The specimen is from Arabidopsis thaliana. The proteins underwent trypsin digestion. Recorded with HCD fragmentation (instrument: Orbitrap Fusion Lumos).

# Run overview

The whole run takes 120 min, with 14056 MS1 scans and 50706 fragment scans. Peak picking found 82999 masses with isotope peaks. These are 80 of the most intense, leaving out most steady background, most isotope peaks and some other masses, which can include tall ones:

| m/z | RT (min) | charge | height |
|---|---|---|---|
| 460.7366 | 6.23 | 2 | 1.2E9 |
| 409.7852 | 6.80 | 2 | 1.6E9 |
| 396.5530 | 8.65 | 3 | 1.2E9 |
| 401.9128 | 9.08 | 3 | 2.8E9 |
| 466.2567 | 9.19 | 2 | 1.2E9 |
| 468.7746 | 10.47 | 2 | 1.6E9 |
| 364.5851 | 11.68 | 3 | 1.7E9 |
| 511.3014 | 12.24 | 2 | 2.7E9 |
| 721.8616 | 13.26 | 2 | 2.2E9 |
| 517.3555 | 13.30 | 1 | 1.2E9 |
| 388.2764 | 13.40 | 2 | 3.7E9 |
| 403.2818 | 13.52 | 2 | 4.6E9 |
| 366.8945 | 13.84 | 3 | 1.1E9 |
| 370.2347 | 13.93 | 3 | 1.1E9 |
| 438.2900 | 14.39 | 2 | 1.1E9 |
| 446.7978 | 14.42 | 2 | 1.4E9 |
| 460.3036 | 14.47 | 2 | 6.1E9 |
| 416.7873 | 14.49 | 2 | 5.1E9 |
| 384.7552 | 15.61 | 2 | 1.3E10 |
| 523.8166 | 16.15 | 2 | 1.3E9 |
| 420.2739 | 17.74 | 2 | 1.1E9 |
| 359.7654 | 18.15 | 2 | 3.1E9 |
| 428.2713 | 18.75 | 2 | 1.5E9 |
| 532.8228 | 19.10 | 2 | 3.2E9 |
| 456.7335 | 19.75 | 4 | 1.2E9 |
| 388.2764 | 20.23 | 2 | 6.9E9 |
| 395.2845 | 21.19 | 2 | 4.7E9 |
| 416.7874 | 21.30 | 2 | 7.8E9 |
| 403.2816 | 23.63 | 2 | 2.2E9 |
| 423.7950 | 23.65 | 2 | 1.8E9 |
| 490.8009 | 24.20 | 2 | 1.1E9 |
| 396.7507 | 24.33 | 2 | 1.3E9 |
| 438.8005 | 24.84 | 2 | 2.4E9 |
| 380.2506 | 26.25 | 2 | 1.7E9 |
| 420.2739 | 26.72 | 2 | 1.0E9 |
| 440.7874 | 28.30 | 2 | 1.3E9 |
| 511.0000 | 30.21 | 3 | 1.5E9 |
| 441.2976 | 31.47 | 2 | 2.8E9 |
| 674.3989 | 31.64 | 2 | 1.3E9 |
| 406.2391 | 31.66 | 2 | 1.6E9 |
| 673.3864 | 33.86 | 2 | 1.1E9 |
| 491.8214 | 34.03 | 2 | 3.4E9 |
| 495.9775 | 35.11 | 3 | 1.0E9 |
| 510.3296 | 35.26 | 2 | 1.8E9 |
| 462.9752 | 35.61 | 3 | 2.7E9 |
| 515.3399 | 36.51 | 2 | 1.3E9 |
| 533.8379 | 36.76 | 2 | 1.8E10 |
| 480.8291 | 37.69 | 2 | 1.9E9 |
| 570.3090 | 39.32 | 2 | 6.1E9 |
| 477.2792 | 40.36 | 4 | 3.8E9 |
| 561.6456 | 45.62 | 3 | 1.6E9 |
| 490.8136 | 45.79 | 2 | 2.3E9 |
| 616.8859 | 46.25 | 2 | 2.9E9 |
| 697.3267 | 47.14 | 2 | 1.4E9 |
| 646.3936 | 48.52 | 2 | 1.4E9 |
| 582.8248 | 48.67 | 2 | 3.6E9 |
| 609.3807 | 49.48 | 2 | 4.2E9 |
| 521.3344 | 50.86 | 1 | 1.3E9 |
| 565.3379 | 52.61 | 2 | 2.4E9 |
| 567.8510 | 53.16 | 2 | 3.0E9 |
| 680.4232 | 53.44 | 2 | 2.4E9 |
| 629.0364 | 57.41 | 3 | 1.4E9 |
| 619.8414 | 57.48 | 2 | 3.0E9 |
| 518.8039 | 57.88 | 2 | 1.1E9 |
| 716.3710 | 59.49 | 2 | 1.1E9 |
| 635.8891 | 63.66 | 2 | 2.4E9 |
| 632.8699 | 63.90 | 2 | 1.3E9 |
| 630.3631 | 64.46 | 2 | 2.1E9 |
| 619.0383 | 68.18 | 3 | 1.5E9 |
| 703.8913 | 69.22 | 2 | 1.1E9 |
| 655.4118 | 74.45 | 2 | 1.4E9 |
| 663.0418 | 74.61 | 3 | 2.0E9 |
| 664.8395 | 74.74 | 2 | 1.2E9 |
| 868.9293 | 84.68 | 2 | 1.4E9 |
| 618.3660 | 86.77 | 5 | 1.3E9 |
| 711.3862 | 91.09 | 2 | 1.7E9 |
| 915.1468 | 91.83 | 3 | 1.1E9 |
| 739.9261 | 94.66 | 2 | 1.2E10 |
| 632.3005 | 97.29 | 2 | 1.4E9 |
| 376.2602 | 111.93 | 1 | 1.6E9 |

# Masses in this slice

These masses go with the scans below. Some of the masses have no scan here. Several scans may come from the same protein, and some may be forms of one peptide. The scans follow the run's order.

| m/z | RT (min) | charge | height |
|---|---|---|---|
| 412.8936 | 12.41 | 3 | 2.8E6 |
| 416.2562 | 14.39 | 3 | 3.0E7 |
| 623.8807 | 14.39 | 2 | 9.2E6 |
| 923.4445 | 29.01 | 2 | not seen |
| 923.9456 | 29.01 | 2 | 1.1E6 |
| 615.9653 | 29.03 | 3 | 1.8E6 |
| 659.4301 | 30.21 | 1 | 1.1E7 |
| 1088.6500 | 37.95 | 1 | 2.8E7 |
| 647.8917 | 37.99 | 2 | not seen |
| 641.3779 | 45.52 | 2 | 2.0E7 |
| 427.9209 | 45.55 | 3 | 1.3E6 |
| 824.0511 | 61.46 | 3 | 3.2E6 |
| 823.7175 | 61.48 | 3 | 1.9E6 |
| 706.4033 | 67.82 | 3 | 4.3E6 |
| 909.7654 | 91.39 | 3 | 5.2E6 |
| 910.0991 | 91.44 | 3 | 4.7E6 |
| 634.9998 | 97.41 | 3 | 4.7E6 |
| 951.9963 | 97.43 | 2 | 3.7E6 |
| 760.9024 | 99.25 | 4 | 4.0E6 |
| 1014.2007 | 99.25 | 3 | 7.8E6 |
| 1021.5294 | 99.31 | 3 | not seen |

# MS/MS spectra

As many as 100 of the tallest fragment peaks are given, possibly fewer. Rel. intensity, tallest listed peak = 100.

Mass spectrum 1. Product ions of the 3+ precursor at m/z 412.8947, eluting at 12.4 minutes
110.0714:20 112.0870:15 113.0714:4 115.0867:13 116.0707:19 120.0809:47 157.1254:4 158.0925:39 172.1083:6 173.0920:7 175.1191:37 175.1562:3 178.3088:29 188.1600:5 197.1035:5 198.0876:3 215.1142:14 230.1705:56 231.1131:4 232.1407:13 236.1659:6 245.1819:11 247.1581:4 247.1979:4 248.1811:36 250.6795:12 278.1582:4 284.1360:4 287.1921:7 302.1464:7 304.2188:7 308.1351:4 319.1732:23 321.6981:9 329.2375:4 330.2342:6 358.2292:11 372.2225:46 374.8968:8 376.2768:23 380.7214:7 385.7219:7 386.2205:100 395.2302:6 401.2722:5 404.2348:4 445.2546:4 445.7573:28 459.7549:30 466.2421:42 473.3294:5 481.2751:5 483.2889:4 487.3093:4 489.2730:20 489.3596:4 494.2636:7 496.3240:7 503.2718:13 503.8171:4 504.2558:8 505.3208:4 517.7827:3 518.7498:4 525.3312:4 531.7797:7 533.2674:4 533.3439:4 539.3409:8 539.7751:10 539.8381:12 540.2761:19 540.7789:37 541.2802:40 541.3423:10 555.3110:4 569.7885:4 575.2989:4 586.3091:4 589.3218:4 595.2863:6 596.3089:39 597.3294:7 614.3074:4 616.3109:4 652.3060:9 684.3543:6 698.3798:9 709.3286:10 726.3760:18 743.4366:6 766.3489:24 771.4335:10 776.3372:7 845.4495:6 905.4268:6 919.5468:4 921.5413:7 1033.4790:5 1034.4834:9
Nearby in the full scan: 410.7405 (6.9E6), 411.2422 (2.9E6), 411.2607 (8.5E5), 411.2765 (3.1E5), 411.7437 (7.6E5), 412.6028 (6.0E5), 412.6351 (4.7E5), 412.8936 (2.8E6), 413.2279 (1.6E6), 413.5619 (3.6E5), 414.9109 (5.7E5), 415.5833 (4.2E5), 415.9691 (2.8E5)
Interpreted peaks: y1 +R (175.12) | y2 +G (232.14) | y3 +S (319.17) | y4 +F (466.24) | b5 (771.43) | y1-NH3 (158.09) | y2-NH3 (215.11) | y3-NH3 (302.15) | a5 (743.44) | immonium R-NH3 (112.09) | immonium F (120.08) | cleaved tag (230.17)
ID: (tmt)-AVAWNFSGR [0.70]
Protein: F28C11.19 (Q9LQC3), if the peptide is right

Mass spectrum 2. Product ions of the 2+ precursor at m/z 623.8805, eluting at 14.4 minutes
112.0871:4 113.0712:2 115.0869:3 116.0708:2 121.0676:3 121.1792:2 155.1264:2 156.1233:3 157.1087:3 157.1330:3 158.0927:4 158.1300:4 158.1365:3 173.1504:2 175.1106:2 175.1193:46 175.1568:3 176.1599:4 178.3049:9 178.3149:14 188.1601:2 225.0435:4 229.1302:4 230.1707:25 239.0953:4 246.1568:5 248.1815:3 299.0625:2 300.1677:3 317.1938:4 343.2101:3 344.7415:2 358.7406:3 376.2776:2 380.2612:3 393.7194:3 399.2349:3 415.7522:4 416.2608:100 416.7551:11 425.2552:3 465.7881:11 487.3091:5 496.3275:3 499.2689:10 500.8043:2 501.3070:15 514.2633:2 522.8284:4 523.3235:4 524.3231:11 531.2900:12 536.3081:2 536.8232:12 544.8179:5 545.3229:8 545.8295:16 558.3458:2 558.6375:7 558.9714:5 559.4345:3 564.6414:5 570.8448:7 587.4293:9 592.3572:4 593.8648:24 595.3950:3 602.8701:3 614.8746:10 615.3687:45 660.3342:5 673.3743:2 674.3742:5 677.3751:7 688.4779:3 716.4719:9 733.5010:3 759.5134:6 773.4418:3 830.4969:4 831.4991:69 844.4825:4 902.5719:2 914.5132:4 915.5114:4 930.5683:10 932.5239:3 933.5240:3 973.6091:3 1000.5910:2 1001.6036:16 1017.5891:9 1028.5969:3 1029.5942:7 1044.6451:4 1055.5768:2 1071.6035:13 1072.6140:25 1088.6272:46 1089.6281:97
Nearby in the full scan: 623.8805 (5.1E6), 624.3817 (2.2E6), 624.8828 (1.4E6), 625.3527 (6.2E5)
Interpreted peaks: y1 +R (175.12) | y2 +A (246.16) | y3 +A (317.19) | y4 +V (416.26) | y5 +D (531.29) | y6 +E (660.33) | b1 +(tmt)-K(tmt) (587.43) | b2 +E (716.47) | b3 +D (831.50) | b4 +V (930.57) | b4++ (465.79) | b5 +A (1001.60) | b5++ (501.31) | b6++ +A (536.82) | y1-H2O (157.11) | y1-NH3 (158.09) | y2-NH3 (229.13) | y3-NH3 (300.17) | y4-NH3 (399.23) | y5-NH3 (514.26) | a1 (559.43) | a2 (688.48) | a4 (902.57) | a5 (973.61) | precursor-H2O++ (614.87) | precursor-NH3++ (615.37) | immonium R-NH3 (112.09) | cleaved tag (230.17)
ID: (tmt)-K(tmt)EDVAAR [0.99]
Protein: Prolycopene isomerase, chloroplastic (CRTISO, Q9M9Y8)

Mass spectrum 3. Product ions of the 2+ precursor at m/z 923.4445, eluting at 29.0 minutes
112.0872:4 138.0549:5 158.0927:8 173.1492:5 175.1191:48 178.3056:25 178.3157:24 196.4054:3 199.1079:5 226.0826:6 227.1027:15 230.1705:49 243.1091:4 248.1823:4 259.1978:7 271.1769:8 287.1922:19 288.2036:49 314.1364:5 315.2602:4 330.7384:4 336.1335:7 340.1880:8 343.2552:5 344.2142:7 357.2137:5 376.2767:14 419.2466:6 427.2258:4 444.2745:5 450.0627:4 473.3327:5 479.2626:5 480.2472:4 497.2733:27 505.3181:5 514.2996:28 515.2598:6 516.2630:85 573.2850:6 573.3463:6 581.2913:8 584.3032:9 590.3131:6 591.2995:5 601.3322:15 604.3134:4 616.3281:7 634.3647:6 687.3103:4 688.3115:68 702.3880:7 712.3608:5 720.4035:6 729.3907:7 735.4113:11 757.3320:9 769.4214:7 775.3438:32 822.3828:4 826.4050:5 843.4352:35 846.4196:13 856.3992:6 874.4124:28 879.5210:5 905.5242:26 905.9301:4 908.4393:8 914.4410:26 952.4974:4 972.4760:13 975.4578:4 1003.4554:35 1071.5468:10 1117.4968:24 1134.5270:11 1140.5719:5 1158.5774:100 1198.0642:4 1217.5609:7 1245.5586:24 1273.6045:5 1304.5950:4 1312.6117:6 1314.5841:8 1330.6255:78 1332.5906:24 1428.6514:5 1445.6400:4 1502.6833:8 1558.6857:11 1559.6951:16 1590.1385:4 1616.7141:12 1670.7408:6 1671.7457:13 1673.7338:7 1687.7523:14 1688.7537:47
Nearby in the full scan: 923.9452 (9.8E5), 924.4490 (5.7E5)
Interpreted peaks: y1 +R (175.12) | y2 +L (288.20) | y4 +PE (514.30) | y5 +S (601.33) | y6 +Q (729.39) | y7 +N (843.44) | y8 +E (972.48) | y9 +V (1071.55) | y10 +S (1158.58) | y11 +D (1273.60) | y12 +G (1330.63) | y14 +GD (1502.68) | y15 +G (1559.70) | b1 +(tmt)-G (287.19) | b2 +G (344.21) | b4 +GD (516.26) | b5 +G (573.29) | b6 +D (688.31) | b7 +S (775.34) | b8 +V (874.41) | b9 +E (1003.46) | b10 +N (1117.50) | b11 +Q (1245.56) | b12 +S (1332.59) | b14 +PE (1558.69) | y1-NH3 (158.09) | y2-NH3 (271.18) | y4-NH3 (497.27) | y5-NH3 (584.30) | y6-NH3 (712.36) | y7-NH3 (826.41) | y10-H2O (1140.57) | y12-H2O (1312.61) | b7-H2O (757.33) | b8-H2O (856.40) | b12-H2O (1314.58) | a1 (259.20) | a8 (846.42) | a9 (975.46) | a11 (1217.56) | a12 (1304.60) | precursor-H2O++ (914.44) | int PE-CO (199.11) | int PE (227.10) | int NQ (243.11) | int SPE (314.14) | int PEL (340.19) | immonium R-NH3 (112.09) | cleaved tag (230.17)
ID: (tmt)-GGGDGDSVENQSPELR [0.99]
Protein: ADP-glucose phosphorylase (At5g18200, Q9FK51)

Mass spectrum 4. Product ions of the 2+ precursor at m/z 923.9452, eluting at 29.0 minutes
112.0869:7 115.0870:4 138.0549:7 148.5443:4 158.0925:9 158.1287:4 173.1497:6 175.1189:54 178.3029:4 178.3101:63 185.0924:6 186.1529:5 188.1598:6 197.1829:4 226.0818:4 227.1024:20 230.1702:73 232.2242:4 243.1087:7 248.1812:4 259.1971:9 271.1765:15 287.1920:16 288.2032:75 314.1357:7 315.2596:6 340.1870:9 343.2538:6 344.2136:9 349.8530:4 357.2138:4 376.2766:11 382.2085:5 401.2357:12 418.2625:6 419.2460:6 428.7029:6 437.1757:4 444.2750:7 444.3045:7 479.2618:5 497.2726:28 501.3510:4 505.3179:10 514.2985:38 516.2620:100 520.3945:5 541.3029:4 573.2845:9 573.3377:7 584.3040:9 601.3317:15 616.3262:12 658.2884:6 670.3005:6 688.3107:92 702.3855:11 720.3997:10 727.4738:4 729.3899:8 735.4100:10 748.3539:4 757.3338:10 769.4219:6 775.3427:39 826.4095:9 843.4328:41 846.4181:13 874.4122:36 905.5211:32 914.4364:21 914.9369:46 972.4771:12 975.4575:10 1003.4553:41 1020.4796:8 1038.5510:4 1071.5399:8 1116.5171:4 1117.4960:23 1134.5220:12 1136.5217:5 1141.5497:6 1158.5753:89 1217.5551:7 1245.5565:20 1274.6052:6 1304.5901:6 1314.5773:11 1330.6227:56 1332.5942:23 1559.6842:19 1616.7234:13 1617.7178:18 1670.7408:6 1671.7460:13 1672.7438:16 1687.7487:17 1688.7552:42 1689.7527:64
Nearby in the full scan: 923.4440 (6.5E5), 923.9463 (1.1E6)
Interpreted peaks: y1 +R (175.12) | y2 +L (288.20) | y4 +PE (514.30) | y5 +S (601.33) | y6 +Q (729.39) | y7 +N (843.43) | y8 +E (972.48) | y9 +V (1071.54) | y10 +S (1158.58) | y12 +GD (1330.62) | y15 +GGD (1559.68) | b1 +(tmt)-G (287.19) | b2 +G (344.21) | b3 +G (401.24) | b4 +D (516.26) | b5 +G (573.28) | b6 +D (688.31) | b7 +S (775.34) | b8 +V (874.41) | b9 +E (1003.46) | b10 +N (1117.50) | b11 +Q (1245.56) | b12 +S (1332.59) | y1-NH3 (158.09) | y2-NH3 (271.18) | y4-NH3 (497.27) | y5-NH3 (584.30) | y7-NH3 (826.41) | y10-NH3 (1141.55) | b6-H2O (670.30) | b7-H2O (757.33) | b12-H2O (1314.58) | a1 (259.20) | a8 (846.42) | a9 (975.46) | a11 (1217.56) | a12 (1304.59) | precursor-H2O++ (914.44) | precursor-NH3++ (914.94) | int SP (185.09) | int PE (227.10) | int NQ (243.11) | int SPE (314.14) | int PEL (340.19) | immonium R-NH3 (112.09) | cleaved tag (230.17)
ID: (tmt)-GGGDGDSVENQSPELR selected as M+1 [0.99]
Protein: ADP-glucose phosphorylase (At5g18200, Q9FK51)

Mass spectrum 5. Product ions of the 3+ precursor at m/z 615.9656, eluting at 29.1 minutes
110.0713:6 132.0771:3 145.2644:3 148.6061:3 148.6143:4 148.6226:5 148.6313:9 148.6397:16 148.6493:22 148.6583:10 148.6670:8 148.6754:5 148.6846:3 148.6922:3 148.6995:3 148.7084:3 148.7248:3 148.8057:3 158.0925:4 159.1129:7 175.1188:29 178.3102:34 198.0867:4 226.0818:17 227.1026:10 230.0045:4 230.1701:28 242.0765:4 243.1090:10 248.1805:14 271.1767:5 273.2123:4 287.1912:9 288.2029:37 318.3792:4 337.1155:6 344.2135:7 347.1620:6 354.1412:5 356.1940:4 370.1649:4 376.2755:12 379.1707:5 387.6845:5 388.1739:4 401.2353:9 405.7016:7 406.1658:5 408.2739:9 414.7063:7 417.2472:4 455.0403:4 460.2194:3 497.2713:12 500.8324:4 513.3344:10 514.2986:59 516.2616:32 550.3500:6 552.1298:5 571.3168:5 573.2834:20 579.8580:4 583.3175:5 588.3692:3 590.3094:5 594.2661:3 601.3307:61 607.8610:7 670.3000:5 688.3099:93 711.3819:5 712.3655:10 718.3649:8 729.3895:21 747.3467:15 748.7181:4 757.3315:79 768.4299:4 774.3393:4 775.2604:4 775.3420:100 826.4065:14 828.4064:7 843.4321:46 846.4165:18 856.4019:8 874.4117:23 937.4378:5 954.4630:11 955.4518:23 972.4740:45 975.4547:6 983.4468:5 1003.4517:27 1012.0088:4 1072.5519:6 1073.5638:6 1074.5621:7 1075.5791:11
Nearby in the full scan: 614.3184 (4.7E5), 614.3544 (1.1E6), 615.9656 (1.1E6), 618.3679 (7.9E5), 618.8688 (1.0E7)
The same neutral mass as scan 3, at another charge and at about the same time. Shared peaks include that scan's b9, y1, y2, y4, y5, y6, y7 and y8.
Interpreted peaks: y1 +R (175.12) | y2 +L (288.20) | y3 +E (417.25) | y4 +P (514.30) | y5 +S (601.33) | y6 +Q (729.39) | y7 +N (843.43) | y8 +E (972.47) | b1 +(tmt)-G (287.19) | b2 +G (344.21) | b3 +G (401.24) | b4 +D (516.26) | b5 +G (573.28) | b6 +D (688.31) | b7 +S (775.34) | b8 +V (874.41) | b9 +E (1003.45) | y1-NH3 (158.09) | y2-NH3 (271.18) | y4-NH3 (497.27) | y5-H2O (583.32) | y6-H2O (711.38) | y6-NH3 (712.37) | y6-H2O++ (356.19) | y7-NH3 (826.41) | y8-H2O (954.46) | y8-NH3 (955.45) | b6-H2O (670.30) | b7-H2O (757.33) | b8-H2O (856.40) | a7 (747.35) | a8 (846.42) | a9 (975.45) | int PE (227.10) | int NQ (243.11) | cleaved tag (230.17)
ID: (tmt)-GGGDGDSVENQSPELR [0.99]
Protein: ADP-glucose phosphorylase (At5g18200, Q9FK51)

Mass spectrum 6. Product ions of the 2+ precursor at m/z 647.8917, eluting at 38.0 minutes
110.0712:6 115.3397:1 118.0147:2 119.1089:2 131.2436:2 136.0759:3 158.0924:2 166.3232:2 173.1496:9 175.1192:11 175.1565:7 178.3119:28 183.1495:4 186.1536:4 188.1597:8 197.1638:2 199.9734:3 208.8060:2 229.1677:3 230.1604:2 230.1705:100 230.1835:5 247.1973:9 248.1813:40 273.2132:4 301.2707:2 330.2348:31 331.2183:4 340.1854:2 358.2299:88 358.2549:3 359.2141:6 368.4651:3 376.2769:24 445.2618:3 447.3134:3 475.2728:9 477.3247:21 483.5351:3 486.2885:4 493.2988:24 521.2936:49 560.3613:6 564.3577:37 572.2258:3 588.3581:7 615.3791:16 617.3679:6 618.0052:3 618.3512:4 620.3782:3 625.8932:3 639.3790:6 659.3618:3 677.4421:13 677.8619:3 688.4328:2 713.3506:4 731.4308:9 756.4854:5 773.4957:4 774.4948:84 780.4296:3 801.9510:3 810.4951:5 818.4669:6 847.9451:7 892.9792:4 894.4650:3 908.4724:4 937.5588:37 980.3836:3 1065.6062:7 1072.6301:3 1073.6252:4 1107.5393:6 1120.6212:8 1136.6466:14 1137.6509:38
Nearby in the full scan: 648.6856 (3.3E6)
Interpreted peaks: y1 +K(tmt) (376.28) | y2 +T (477.32) | y3 +S (564.36) | y4 +I (677.44) | y5 +P (774.49) | y6 +Y (937.56) | b1 +(tmt)-Q (358.23) | b2 +Y (521.29) | b3 +P (618.35) | b4 +I (731.43) | b5 +S (818.47) | y5-H2O (756.49) | a1 (330.23) | a2 (493.30) | precursor-NH3++ (639.38) | immonium Y (136.08) | cleaved tag (230.17)
ID: (tmt)-QYPISTK(tmt) [0.99]
Protein: Methionine aminopeptidase 1A (MAP1A, Q9SLN5)

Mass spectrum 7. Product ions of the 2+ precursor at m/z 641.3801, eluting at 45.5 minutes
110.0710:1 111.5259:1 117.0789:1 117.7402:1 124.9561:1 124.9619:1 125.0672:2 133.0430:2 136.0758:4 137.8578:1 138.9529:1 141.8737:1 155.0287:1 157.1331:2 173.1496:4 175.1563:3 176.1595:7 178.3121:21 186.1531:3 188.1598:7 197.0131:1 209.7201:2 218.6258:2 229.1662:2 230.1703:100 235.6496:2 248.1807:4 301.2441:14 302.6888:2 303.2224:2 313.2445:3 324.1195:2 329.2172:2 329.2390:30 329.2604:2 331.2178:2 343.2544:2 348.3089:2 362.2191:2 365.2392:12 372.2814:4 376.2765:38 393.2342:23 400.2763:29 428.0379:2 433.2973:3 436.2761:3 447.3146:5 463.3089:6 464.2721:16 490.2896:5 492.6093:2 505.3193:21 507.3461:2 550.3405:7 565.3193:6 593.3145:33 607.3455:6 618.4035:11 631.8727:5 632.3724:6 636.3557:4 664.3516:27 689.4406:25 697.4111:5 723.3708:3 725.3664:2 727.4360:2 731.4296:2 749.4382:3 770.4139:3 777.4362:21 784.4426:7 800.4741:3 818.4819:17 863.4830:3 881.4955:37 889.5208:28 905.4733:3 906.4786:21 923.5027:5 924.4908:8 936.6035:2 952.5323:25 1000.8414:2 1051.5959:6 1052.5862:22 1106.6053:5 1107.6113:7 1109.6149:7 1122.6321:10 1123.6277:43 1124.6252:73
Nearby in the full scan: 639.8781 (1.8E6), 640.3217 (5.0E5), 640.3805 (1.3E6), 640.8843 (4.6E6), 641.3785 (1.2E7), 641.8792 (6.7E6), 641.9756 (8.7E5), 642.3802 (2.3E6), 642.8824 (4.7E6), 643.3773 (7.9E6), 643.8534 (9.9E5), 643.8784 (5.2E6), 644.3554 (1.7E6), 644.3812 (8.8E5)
Interpreted peaks: y1 +K(tmt) (376.28) | y2 +E (505.32) | y3 +I (618.40) | y4 +A (689.44) | y5 +E (818.48) | y6 +A (889.52) | b1 +(tmt)-Y (393.23) | b2 +A (464.27) | b3 +E (593.31) | b4 +A (664.35) | b5 +I (777.44) | b6 +E (906.48) | y5-H2O (800.47) | a1 (365.24) | a2 (436.28) | a3 (565.32) | a4 (636.36) | a5 (749.44) | precursor-H2O++ (632.37) | immonium Y (136.08) | cleaved tag (230.17)
ID: (tmt)-YAEAIEK(tmt) [0.99]
Protein: Tetratricopeptide repeat (TPR)-like superfamily protein (TPR8, F4JG03)
Probably mixed in: (tmt)-VAPSFSSK(tmt) [z=2] - b2 (400.28) | y2 (463.31) | y3 (550.34) | y4 (697.41) | b5 (731.43) | y5 (784.44) | y6 (881.50) | y7 (952.53)

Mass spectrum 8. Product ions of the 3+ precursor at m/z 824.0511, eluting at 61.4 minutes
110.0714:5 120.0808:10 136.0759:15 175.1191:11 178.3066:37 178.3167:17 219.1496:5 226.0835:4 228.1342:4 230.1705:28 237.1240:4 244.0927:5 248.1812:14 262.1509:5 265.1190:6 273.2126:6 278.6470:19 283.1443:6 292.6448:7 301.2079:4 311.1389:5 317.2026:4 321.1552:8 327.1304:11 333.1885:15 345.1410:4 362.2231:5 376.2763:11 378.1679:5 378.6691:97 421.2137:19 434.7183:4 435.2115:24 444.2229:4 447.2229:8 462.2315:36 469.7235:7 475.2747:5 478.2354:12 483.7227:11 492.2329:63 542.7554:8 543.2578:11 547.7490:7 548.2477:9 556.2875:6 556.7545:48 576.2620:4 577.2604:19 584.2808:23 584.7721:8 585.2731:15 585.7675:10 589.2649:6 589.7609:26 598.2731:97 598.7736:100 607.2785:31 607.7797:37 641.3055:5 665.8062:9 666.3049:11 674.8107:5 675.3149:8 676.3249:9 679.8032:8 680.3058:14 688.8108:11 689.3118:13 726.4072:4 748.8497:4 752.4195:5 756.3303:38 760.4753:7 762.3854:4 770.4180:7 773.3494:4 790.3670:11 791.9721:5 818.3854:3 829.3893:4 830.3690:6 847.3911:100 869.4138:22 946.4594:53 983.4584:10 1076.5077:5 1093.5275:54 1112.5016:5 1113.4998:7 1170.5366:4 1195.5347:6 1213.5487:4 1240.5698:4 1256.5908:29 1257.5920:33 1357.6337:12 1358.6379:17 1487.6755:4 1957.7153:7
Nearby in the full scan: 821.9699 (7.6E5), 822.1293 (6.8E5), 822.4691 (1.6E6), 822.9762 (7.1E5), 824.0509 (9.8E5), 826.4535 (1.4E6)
Interpreted peaks: y1 +R (175.12) | y2 +S (262.15) | y3 +A (333.19) | y4 +E (462.23) | y5 +D (577.26) | y6 +V (676.32) | y7 +N (790.37) | y8 +G (847.39) | y9 +V (946.46) | y10 +F (1093.53) | y11 +Y (1256.59) | y12 +T (1357.63) | b2 +(tmt)-GC(cam) (447.22) | b3 +H (584.28) | b3++ (292.64) | b4 +G (641.31) | b4++ (321.16) | b5 +D (756.33) | b5++ (378.67) | b6 +L (869.41) | b6++ (435.21) | b7 +N (983.46) | b7++ (492.23) | b8 +E (1112.50) | b8++ (556.75) | b9 +T (1213.55) | b9++ (607.28) | b10++ +Y (688.81) | y4-H2O (444.22) | y7-NH3 (773.35) | y8-NH3 (830.37) | y10-NH3 (1076.51) | b7-NH3++ (483.72) | b8-H2O++ (547.75) | b9-H2O (1195.53) | b9-H2O++ (598.27) | b10-H2O++ (679.80) | a3 (556.29) | int NE-H2O (226.08) | int LN (228.13) | int TY-CO (237.12) | int NE (244.09) | int TY (265.12) | int YF-CO (283.14) | int YF (311.14) | int NET-H2O (327.13) | int NET (345.14) | immonium H (110.07) | immonium F (120.08) | immonium Y (136.08) | cleaved tag (230.17) | b8-H2O++ isotope (548.25) | b9-H2O++ isotope (598.77) | b9++ isotope (607.78) | b10-H2O++ isotope (680.31) | b10++ isotope (689.31) | b8 isotope (1113.50) | y11 isotope (1257.59) | y12 isotope (1358.64)
ID: (tmt)-GC(cam)HGDLNETYFVGNVDEASR selected as M+1 [0.99]
Protein: Methionine aminopeptidase 1A (MAP1A, Q9SLN5)

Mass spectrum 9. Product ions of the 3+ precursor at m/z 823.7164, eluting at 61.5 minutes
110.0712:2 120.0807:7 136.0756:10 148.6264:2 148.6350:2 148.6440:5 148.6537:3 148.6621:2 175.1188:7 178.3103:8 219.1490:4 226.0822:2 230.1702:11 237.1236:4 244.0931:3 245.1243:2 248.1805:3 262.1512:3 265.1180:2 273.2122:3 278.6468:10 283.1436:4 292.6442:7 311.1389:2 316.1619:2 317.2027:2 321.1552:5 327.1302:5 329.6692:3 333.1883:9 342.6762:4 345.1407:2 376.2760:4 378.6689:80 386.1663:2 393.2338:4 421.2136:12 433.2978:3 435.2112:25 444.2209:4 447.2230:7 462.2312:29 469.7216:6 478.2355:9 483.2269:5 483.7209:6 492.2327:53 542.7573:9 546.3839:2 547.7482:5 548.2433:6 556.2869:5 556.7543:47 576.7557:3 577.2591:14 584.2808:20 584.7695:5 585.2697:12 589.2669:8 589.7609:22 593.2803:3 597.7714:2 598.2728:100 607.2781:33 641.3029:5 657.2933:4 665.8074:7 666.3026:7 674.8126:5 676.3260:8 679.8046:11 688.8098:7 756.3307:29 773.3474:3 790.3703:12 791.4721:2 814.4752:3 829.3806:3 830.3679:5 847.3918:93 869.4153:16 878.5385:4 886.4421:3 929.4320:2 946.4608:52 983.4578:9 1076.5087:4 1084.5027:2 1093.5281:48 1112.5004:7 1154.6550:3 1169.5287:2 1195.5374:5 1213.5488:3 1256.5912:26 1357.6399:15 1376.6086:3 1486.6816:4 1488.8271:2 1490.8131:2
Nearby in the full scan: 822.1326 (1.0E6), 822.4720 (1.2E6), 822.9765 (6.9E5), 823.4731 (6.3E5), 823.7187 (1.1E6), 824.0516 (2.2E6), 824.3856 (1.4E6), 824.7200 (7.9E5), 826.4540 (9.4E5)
Interpreted peaks: y1 +R (175.12) | y2 +S (262.15) | y3 +A (333.19) | y4 +E (462.23) | y5 +D (577.26) | y6 +V (676.33) | y7 +N (790.37) | y8 +G (847.39) | y9 +V (946.46) | y10 +F (1093.53) | y11 +Y (1256.59) | y12 +T (1357.64) | y13 +E (1486.68) | b2 +(tmt)-GC(cam) (447.22) | b3 +H (584.28) | b3++ (292.64) | b4 +G (641.30) | b4++ (321.16) | b5 +D (756.33) | b5++ (378.67) | b6 +L (869.42) | b6++ (435.21) | b7 +N (983.46) | b7++ (492.23) | b8 +E (1112.50) | b8++ (556.75) | b9 +T (1213.55) | b9++ (607.28) | b10 +Y (1376.61) | b10++ (688.81) | y2-NH3 (245.12) | y3-NH3 (316.16) | y4-H2O (444.22) | y7-NH3 (773.35) | y8-H2O (829.38) | y8-NH3 (830.37) | y9-NH3 (929.43) | y10-NH3 (1076.51) | b7-H2O++ (483.23) | b7-NH3++ (483.72) | b8-H2O++ (547.75) | b8-NH3++ (548.24) | b9-H2O (1195.54) | b9-H2O++ (598.27) | b10-H2O++ (679.80) | a3 (556.29) | a8 (1084.50) | int NE-H2O (226.08) | int TY-CO (237.12) | int NE (244.09) | int TY (265.12) | int YF-CO (283.14) | int YF (311.14) | int NET-H2O (327.13) | int NET (345.14) | int GNVD (386.17) | immonium H (110.07) | immonium F (120.08) | immonium Y (136.08) | cleaved tag (230.17)
ID: (tmt)-GC(cam)HGDLNETYFVGNVDEASR [0.99]
Protein: Methionine aminopeptidase 1A (MAP1A, Q9SLN5)

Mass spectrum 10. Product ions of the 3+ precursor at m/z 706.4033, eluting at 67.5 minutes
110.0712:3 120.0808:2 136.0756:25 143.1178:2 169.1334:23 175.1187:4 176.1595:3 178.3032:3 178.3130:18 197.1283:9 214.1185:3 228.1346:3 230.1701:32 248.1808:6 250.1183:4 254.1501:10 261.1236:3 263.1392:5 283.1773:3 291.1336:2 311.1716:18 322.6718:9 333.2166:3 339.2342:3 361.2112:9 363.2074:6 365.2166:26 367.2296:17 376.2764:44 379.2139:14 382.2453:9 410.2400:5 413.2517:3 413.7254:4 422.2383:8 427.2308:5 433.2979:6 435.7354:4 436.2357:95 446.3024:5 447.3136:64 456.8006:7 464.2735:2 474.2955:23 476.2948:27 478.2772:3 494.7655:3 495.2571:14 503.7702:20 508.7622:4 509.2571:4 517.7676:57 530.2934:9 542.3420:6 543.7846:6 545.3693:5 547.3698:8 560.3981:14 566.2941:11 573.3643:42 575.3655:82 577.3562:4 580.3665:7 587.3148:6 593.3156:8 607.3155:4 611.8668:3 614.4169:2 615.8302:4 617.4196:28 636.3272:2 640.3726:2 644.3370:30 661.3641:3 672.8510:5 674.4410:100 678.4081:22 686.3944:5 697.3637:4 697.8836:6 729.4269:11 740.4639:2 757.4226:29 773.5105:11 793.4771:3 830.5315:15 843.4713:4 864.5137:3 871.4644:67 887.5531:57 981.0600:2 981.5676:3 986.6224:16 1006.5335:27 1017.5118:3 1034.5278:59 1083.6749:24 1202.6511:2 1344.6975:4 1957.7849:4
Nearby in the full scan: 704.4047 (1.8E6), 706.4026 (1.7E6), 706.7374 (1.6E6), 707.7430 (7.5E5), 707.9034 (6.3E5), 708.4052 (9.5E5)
Interpreted peaks: y1 +K(tmt) (376.28) | y2 +A (447.31) | y3 +I (560.40) | y4 +G (617.42) | y5 +G (674.44) | y6 +V (773.51) | y7 +G (830.53) | y8 +G (887.55) | y9 +V (986.62) | y10 +P (1083.67) | y10++ (542.34) | b1 +(tmt)-H (367.23) | b2 +Y (530.29) | b3 +G (587.31) | b4 +G (644.34) | b4++ (322.67) | b5 +I (757.42) | b5++ (379.21) | b6 +N (871.46) | b6++ (436.24) | b7 +Y (1034.53) | b7++ (517.77) | b8++ +P (566.29) | b9++ +V (615.83) | b11 +GG (1344.70) | b11++ (672.85) | b6-H2O++ (427.23) | b7-H2O++ (508.76) | b7-NH3++ (509.26) | b9-NH3++ (607.32) | a1 (339.23) | a5 (729.43) | a6 (843.47) | a7 (1006.53) | int PV-CO (169.13) | int PV (197.13) | int VGG (214.12) | int IN (228.13) | int PVG (254.15) | int YP (261.12) | int PVGG (311.17) | int PVGGV (410.24) | immonium H (110.07) | immonium Y (136.08) | cleaved tag (230.17)
ID: (tmt)-HYGGINYPVGGVGGIAK(tmt) [0.99]
Protein: Prolycopene isomerase, chloroplastic (CRTISO, Q9M9Y8)

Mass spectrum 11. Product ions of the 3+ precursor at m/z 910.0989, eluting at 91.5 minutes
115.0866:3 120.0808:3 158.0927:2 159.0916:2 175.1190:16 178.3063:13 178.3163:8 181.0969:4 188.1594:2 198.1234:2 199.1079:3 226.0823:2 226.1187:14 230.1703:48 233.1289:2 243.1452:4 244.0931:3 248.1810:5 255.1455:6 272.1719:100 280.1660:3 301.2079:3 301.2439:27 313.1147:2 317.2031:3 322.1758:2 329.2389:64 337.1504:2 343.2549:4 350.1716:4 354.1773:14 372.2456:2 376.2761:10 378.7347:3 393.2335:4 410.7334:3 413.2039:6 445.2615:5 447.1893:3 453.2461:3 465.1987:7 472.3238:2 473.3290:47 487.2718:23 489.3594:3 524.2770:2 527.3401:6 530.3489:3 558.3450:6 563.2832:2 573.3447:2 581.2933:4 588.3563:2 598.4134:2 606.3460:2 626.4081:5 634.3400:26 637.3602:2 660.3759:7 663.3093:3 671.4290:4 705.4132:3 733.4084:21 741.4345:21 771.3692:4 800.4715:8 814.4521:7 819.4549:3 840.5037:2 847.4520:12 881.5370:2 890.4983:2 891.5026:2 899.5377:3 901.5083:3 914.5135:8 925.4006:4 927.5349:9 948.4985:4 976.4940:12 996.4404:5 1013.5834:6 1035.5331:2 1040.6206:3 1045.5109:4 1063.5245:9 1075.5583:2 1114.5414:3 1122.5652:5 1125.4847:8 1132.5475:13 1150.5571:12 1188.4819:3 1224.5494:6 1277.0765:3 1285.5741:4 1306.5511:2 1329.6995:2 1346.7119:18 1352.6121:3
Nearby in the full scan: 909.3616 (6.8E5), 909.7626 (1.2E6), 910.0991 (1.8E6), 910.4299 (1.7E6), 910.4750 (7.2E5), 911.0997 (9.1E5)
Interpreted peaks: y1 +R (175.12) | y2 +P (272.17) | y5 +EFD (663.31) | y7 +FD (925.40) | y8 +A (996.44) | y9 +E (1125.48) | y10 +V (1224.55) | y11 +Q (1352.61) | b1 +(tmt)-A (301.21) | b2 +A (372.25) | b3 +D (487.27) | b4 +F (634.34) | b5 +V (733.41) | b6 +N (847.45) | b7 +E (976.49) | b8 +S (1063.52) | b9 +S (1150.56) | y1-NH3 (158.09) | y2-NH3 (255.15) | b8-H2O (1045.51) | b9-H2O (1132.55) | a4 (606.35) | a5 (705.41) | a6 (819.45) | a7 (948.50) | a8 (1035.53) | a9 (1122.57) | int PQQ (354.18) | int PQQV (453.25) | immonium F (120.08) | cleaved tag (230.17)
ID: (tmt)-AADFVNESSPQQVEAFDEFDPR selected as M+1 [0.99]
Protein: Clathrin interactor EPSIN 3 (EPSIN3, Q93YP4)

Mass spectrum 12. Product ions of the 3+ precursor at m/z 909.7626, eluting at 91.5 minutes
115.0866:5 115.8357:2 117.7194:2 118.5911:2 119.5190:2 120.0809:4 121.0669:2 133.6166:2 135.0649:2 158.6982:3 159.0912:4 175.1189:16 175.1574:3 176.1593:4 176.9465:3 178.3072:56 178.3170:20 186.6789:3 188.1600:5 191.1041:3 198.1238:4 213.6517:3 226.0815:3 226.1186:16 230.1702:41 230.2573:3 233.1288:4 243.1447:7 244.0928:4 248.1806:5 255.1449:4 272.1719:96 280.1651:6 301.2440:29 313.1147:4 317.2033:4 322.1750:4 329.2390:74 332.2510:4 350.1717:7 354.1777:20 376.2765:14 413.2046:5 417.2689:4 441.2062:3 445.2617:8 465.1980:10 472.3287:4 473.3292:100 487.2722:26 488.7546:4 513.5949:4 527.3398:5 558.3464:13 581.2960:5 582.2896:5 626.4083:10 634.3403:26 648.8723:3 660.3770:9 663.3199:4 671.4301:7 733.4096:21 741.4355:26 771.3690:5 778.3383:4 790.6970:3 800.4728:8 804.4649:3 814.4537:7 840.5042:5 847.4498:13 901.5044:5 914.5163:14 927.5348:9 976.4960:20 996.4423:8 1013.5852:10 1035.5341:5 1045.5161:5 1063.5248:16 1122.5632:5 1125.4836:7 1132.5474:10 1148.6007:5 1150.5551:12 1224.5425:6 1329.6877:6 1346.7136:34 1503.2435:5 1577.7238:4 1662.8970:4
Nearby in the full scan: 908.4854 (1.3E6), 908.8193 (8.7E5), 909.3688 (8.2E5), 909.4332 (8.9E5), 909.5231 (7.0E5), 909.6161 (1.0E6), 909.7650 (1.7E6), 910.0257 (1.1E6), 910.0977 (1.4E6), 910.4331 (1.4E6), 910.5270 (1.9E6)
Interpreted peaks: y1 +R (175.12) | y2 +P (272.17) | y6 (778.34) | y8 +AF (996.44) | y9 +E (1125.48) | y10 +V (1224.54) | y13 +PQQ (1577.72) | b3 +(tmt)-AAD (487.27) | b4 +F (634.34) | b5 +V (733.41) | b6 +N (847.45) | b7 +E (976.50) | b8 +S (1063.52) | b9 +S (1150.56) | y2-NH3 (255.14) | b8-H2O (1045.52) | b9-H2O (1132.55) | a8 (1035.53) | a9 (1122.56) | int PQQ (354.18) | int SPQQ (441.21) | int PQQVE (582.29) | immonium F (120.08) | cleaved tag (230.17)
ID: (tmt)-AADFVNESSPQQVEAFDEFDPR [0.99]
Protein: Clathrin interactor EPSIN 3 (EPSIN3, Q93YP4)
Probably mixed in: (tmt)-SQLLENVFADPK(tmt) [z=2] - y1 (376.28) | b2 (445.26) | y2 (473.33) | b3 (558.35) | b4 (671.43) | b5 (800.47) | b6 (914.52) | b7 (1013.59) | b10 (1346.71)

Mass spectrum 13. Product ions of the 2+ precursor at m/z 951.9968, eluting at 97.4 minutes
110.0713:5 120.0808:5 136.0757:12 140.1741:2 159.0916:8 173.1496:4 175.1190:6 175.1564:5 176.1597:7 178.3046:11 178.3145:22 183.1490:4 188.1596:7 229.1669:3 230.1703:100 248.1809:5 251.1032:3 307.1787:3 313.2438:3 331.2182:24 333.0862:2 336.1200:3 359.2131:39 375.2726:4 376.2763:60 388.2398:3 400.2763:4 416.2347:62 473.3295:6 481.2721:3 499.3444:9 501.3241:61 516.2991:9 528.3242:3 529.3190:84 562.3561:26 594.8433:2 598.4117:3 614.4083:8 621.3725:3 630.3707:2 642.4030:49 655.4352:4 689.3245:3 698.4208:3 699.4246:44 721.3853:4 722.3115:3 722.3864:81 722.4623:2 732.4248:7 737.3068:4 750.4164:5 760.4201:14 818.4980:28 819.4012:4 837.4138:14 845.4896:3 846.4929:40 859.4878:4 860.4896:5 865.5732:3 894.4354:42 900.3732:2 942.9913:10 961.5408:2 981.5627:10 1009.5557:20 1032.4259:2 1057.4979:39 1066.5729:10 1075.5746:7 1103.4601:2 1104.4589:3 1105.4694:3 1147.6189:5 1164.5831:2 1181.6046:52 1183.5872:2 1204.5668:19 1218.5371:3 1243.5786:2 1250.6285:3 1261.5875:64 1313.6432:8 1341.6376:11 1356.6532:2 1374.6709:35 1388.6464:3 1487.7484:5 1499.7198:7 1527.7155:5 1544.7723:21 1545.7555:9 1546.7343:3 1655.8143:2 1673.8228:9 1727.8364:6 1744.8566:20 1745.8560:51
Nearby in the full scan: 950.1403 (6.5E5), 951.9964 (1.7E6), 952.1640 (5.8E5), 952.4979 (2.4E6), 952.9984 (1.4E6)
Interpreted peaks: y1 +K(tmt) (376.28) | y2 +W (562.36) | y3 +C(cam) (722.39) | y4 +D (837.41) | y5 +G (894.44) | y6 +Y (1057.50) | y7 +F (1204.57) | y8 +G (1261.59) | y9 +L (1374.67) | y10 +I (1487.75) | y11 +G (1544.77) | b1 +(tmt)-E (359.21) | b2 +G (416.23) | b3 +I (529.32) | b4 +L (642.40) | b5 +G (699.42) | b6 +F (846.49) | b7 +Y (1009.56) | b8 +G (1066.57) | b9 +D (1181.60) | b10 +C(cam) (1341.64) | b11 +W (1527.72) | y4-H2O (819.40) | y8-H2O (1243.58) | y9-H2O (1356.65) | a1 (331.22) | a2 (388.24) | a3 (501.32) | a4 (614.41) | a6 (818.50) | a7 (981.56) | a10 (1313.64) | a11 (1499.72) | precursor-H2O++ (942.99) | int GDC(cam) (333.09) | int YGD (336.12) | immonium F (120.08) | immonium Y (136.08) | immonium W (159.09) | cleaved tag (230.17)
ID: (tmt)-EGILGFYGDC(cam)WK(tmt) [0.99]
Protein: Prolycopene isomerase, chloroplastic (CRTISO, Q9M9Y8)

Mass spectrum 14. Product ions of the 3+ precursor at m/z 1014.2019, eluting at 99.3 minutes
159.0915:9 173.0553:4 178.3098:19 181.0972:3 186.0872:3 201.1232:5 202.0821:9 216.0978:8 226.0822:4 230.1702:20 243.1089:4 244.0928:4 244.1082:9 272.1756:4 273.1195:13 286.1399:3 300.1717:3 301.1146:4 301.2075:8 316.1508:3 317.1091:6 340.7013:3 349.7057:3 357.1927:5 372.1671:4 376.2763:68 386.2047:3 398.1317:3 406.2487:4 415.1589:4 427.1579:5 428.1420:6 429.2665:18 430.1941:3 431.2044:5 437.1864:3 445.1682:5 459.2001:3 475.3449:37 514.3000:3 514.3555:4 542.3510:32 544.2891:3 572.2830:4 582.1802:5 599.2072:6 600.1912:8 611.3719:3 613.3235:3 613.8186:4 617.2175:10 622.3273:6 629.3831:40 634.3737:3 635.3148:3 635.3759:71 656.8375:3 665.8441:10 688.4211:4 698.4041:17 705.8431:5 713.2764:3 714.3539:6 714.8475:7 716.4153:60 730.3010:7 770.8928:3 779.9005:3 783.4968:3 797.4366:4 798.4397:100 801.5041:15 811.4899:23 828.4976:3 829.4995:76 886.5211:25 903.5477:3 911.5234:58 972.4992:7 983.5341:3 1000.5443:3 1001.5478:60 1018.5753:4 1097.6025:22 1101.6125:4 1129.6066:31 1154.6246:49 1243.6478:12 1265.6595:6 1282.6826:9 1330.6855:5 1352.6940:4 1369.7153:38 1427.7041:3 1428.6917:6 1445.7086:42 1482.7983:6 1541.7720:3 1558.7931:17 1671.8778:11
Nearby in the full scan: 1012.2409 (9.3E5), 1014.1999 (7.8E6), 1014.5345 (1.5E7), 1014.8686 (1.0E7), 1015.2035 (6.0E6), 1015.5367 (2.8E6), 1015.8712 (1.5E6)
Interpreted peaks: y1 +K(tmt) (376.28) | y2 +V (475.34) | y3 +C(cam) (635.38) | y4 +Y (798.44) | y5 +L (911.52) | y6 +W (1097.60) | y7 +G (1154.62) | y8 +Q (1282.68) | y9 +S (1369.72) | y10 +I (1482.80) | b1 +(tmt)-A (301.21) | b2 +Q (429.27) | b3 +L (542.35) | b4 +S (629.38) | b5 +S (716.42) | b6 +I (829.50) | b7 +G (886.52) | b8 +D (1001.55) | b9 +Q (1129.61) | b10 +N (1243.65) | b11 +S (1330.69) | b12 +D (1445.71) | b13 +L (1558.79) | b14 +I (1671.88) | y8-NH3 (1265.66) | y9-NH3 (1352.69) | b4-H2O (611.37) | b5-H2O (698.40) | b6-H2O (811.49) | b8-H2O (983.53) | b12-H2O (1427.70) | b12-NH3 (1428.69) | b13-NH3 (1541.77) | a3 (514.36) | a5 (688.42) | a6 (801.50) | a9 (1101.61) | int GD (173.06) | int QG (186.09) | int LS (201.12) | int NS (202.08) | int SQ (216.10) | int QN (243.11) | int DQ (244.09) | int GW (244.11) | int WL-CO (272.18) | int SQG (273.12) | int IGD (286.14) | int WL (300.17) | int GDQ (301.11) | int SDL (316.15) | int NSD (317.11) | int GWL (357.19) | int QGW (372.17) | int ISQG (386.20) | int GDQN (415.16) | int NSDL (430.19) | int LYC(cam) (437.19) | int DQNS (445.17) | int SQGW (459.20) | immonium W (159.09) | cleaved tag (230.17)
ID: (tmt)-AQLSSIGDQNSDLISQGWLYC(cam)VK(tmt) [0.99]
Protein: Methionine aminopeptidase 1A (MAP1A, Q9SLN5)

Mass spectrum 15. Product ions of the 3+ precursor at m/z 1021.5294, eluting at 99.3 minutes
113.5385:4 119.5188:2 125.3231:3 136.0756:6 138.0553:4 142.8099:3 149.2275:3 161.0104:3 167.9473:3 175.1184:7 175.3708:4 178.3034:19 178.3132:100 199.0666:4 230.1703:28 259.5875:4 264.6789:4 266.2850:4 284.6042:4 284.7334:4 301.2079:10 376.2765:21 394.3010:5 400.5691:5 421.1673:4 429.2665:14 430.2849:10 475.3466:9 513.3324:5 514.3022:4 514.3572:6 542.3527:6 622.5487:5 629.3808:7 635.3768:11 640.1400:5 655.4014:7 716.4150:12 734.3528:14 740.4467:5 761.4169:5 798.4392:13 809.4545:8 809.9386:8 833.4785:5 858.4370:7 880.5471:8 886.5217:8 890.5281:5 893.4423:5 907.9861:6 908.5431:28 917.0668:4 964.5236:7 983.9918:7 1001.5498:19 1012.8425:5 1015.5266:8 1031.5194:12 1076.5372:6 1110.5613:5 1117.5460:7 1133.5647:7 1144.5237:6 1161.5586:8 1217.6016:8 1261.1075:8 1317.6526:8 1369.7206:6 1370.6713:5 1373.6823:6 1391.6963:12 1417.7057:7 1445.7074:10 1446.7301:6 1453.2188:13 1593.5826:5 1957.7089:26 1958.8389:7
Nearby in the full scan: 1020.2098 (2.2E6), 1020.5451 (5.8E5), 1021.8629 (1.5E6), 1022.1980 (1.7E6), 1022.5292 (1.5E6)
Compared with scan 14, this peptide measures about 21.98 Da heavier. The peaks in common include that scan's b5, b7, b8, y1, y2, y3, y4 and y9.
Interpreted peaks: y1 +K(tmt) (376.28) | y2 +V (475.35) | y3 +C(cam) (635.38) | y4 +Y (798.44) | y9 (1369.72) | y15++ (1031.52) | y17++ +GD (1117.55) | y19++ +SI (1217.60) | y20++ +S (1261.11) | y21++ +L (1317.65) | b1 +(tmt)-A (301.21) | b2 +Q (429.27) | b3 +L (542.35) | b4 +S (629.38) | b5 +S (716.42) | b7 +IG (886.52) | b8 +D (1001.55) | y12-NH3++ (858.44) | a3 (514.36) | precursor-H2O+++ (1015.53) | immonium Y (136.08) | cleaved tag (230.17)
ID: (tmt)-AQLSSIGDQNSDLISQGWLYC(cam)VK(tmt) plus a sodium ion in place of a proton (+21.982 Da), site not determined [0.90]
Protein: Methionine aminopeptidase 1A (MAP1A, Q9SLN5)

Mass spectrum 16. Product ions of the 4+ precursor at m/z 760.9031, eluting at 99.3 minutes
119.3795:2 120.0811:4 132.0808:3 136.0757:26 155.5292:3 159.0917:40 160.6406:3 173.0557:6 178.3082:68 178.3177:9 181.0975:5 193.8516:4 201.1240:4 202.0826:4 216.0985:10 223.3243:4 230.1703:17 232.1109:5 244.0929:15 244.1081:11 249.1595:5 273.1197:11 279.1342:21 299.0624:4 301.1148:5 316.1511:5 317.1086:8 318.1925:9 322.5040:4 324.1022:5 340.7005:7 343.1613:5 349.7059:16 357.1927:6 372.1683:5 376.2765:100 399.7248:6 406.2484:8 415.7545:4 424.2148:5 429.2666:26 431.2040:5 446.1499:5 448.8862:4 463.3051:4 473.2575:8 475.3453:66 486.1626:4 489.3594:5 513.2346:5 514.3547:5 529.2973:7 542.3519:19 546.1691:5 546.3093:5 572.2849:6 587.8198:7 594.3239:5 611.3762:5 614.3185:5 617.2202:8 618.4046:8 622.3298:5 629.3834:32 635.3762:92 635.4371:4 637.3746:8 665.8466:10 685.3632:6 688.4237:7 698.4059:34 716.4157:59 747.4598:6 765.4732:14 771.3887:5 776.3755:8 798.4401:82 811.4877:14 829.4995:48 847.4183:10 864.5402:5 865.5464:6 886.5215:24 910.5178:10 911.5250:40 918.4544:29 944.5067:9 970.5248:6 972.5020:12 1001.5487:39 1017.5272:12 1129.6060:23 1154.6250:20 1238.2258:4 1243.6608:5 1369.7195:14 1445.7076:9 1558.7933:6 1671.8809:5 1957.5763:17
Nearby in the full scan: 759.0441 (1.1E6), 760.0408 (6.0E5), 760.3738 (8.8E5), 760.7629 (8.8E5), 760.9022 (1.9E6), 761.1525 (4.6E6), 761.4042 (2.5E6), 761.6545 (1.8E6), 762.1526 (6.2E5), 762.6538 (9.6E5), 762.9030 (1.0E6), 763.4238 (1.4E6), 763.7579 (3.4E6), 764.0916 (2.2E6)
The same neutral mass as scan 14, in a different charge state and at about the same time. Shared peaks include that scan's b14, y1, y2, y3, y4, y5, y7 and y9.
Interpreted peaks: y1 +K(tmt) (376.28) | y2 +V (475.35) | y3 +C(cam) (635.38) | y3++ (318.19) | y4 +Y (798.44) | y4++ (399.72) | y5 +L (911.53) | y7 +GW (1154.63) | y9 +SQ (1369.72) | y9++ (685.36) | b2 +(tmt)-AQ (429.27) | b3 +L (542.35) | b4 +S (629.38) | b5 +S (716.42) | b6 +I (829.50) | b7 +G (886.52) | b8 +D (1001.55) | b9 +Q (1129.61) | b10 +N (1243.66) | b12 +SD (1445.71) | b13 +L (1558.79) | b14 +I (1671.88) | b4-H2O (611.38) | b5-H2O (698.41) | b6-H2O (811.49) | a3 (514.35) | a5 (688.42) | int GD (173.06) | int LS (201.12) | int NS (202.08) | int SQ (216.10) | int DQ (244.09) | int GW (244.11) | int SQG (273.12) | int GDQ (301.11) | int SDL (316.15) | int NSD (317.11) | int YC(cam) (324.10) | int GWL (357.19) | int QGW (372.17) | immonium Y (136.08) | immonium W (159.09) | cleaved tag (230.17)
ID: (tmt)-AQLSSIGDQNSDLISQGWLYC(cam)VK(tmt) [0.99]
Protein: Methionine aminopeptidase 1A (MAP1A, Q9SLN5)

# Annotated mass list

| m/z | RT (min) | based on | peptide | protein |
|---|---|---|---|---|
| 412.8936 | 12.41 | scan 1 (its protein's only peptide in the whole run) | (tmt)-AVAWNFSGR (uncertain) | F28C11.19 (Q9LQC3), if the peptide is right (rests on one peptide) |
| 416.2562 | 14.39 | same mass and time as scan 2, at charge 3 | (tmt)-K(tmt)EDVAAR | CRTISO |
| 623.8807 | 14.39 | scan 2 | (tmt)-K(tmt)EDVAAR | CRTISO |
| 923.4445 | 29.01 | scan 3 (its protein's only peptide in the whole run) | (tmt)-GGGDGDSVENQSPELR | At5g18200 (rests on one peptide) |
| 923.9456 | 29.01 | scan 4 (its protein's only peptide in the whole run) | (tmt)-GGGDGDSVENQSPELR selected as M+1 | At5g18200 (rests on one peptide) |
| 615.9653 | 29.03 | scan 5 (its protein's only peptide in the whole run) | (tmt)-GGGDGDSVENQSPELR | At5g18200 (rests on one peptide) |
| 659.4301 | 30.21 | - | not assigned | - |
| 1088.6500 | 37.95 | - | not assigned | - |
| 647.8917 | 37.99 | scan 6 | (tmt)-QYPISTK(tmt) | MAP1A |
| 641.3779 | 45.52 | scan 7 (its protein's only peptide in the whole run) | (tmt)-YAEAIEK(tmt) | TPR8 (rests on one peptide) |
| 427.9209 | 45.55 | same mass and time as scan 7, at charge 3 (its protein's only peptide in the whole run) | (tmt)-YAEAIEK(tmt) | TPR8 (rests on one peptide) |
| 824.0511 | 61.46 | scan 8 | (tmt)-GC(cam)HGDLNETYFVGNVDEASR selected as M+1 | MAP1A |
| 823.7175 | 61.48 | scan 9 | (tmt)-GC(cam)HGDLNETYFVGNVDEASR | MAP1A |
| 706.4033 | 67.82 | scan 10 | (tmt)-HYGGINYPVGGVGGIAK(tmt) | CRTISO |
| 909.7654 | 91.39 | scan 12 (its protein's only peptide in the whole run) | (tmt)-AADFVNESSPQQVEAFDEFDPR | EPSIN3 (rests on one peptide) |
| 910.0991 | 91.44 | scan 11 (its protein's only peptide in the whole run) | (tmt)-AADFVNESSPQQVEAFDEFDPR selected as M+1 | EPSIN3 (rests on one peptide) |
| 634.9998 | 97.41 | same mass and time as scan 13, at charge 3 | (tmt)-EGILGFYGDC(cam)WK(tmt) | CRTISO |
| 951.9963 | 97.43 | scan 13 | (tmt)-EGILGFYGDC(cam)WK(tmt) | CRTISO |
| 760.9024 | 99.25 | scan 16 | (tmt)-AQLSSIGDQNSDLISQGWLYC(cam)VK(tmt) | MAP1A |
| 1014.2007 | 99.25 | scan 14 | (tmt)-AQLSSIGDQNSDLISQGWLYC(cam)VK(tmt) | MAP1A |
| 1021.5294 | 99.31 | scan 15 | (tmt)-AQLSSIGDQNSDLISQGWLYC(cam)VK(tmt) and a sodium ion in place of a proton (+21.982 Da), position not fixed by the fragments | MAP1A |

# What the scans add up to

- Scans 2, 10 and 13: 3 peptides of Prolycopene isomerase, chloroplastic (CRTISO, Q9M9Y8). These scans cover residues 197-208, 294-310 and 471-477 of its 595 residues.
- Scans 6, 8, 9, 14, 15 and 16: 3 peptides of Methionine aminopeptidase 1A (MAP1A, Q9SLN5). These scans cover residues 61-83, 103-109 and 238-257 of its 398 residues.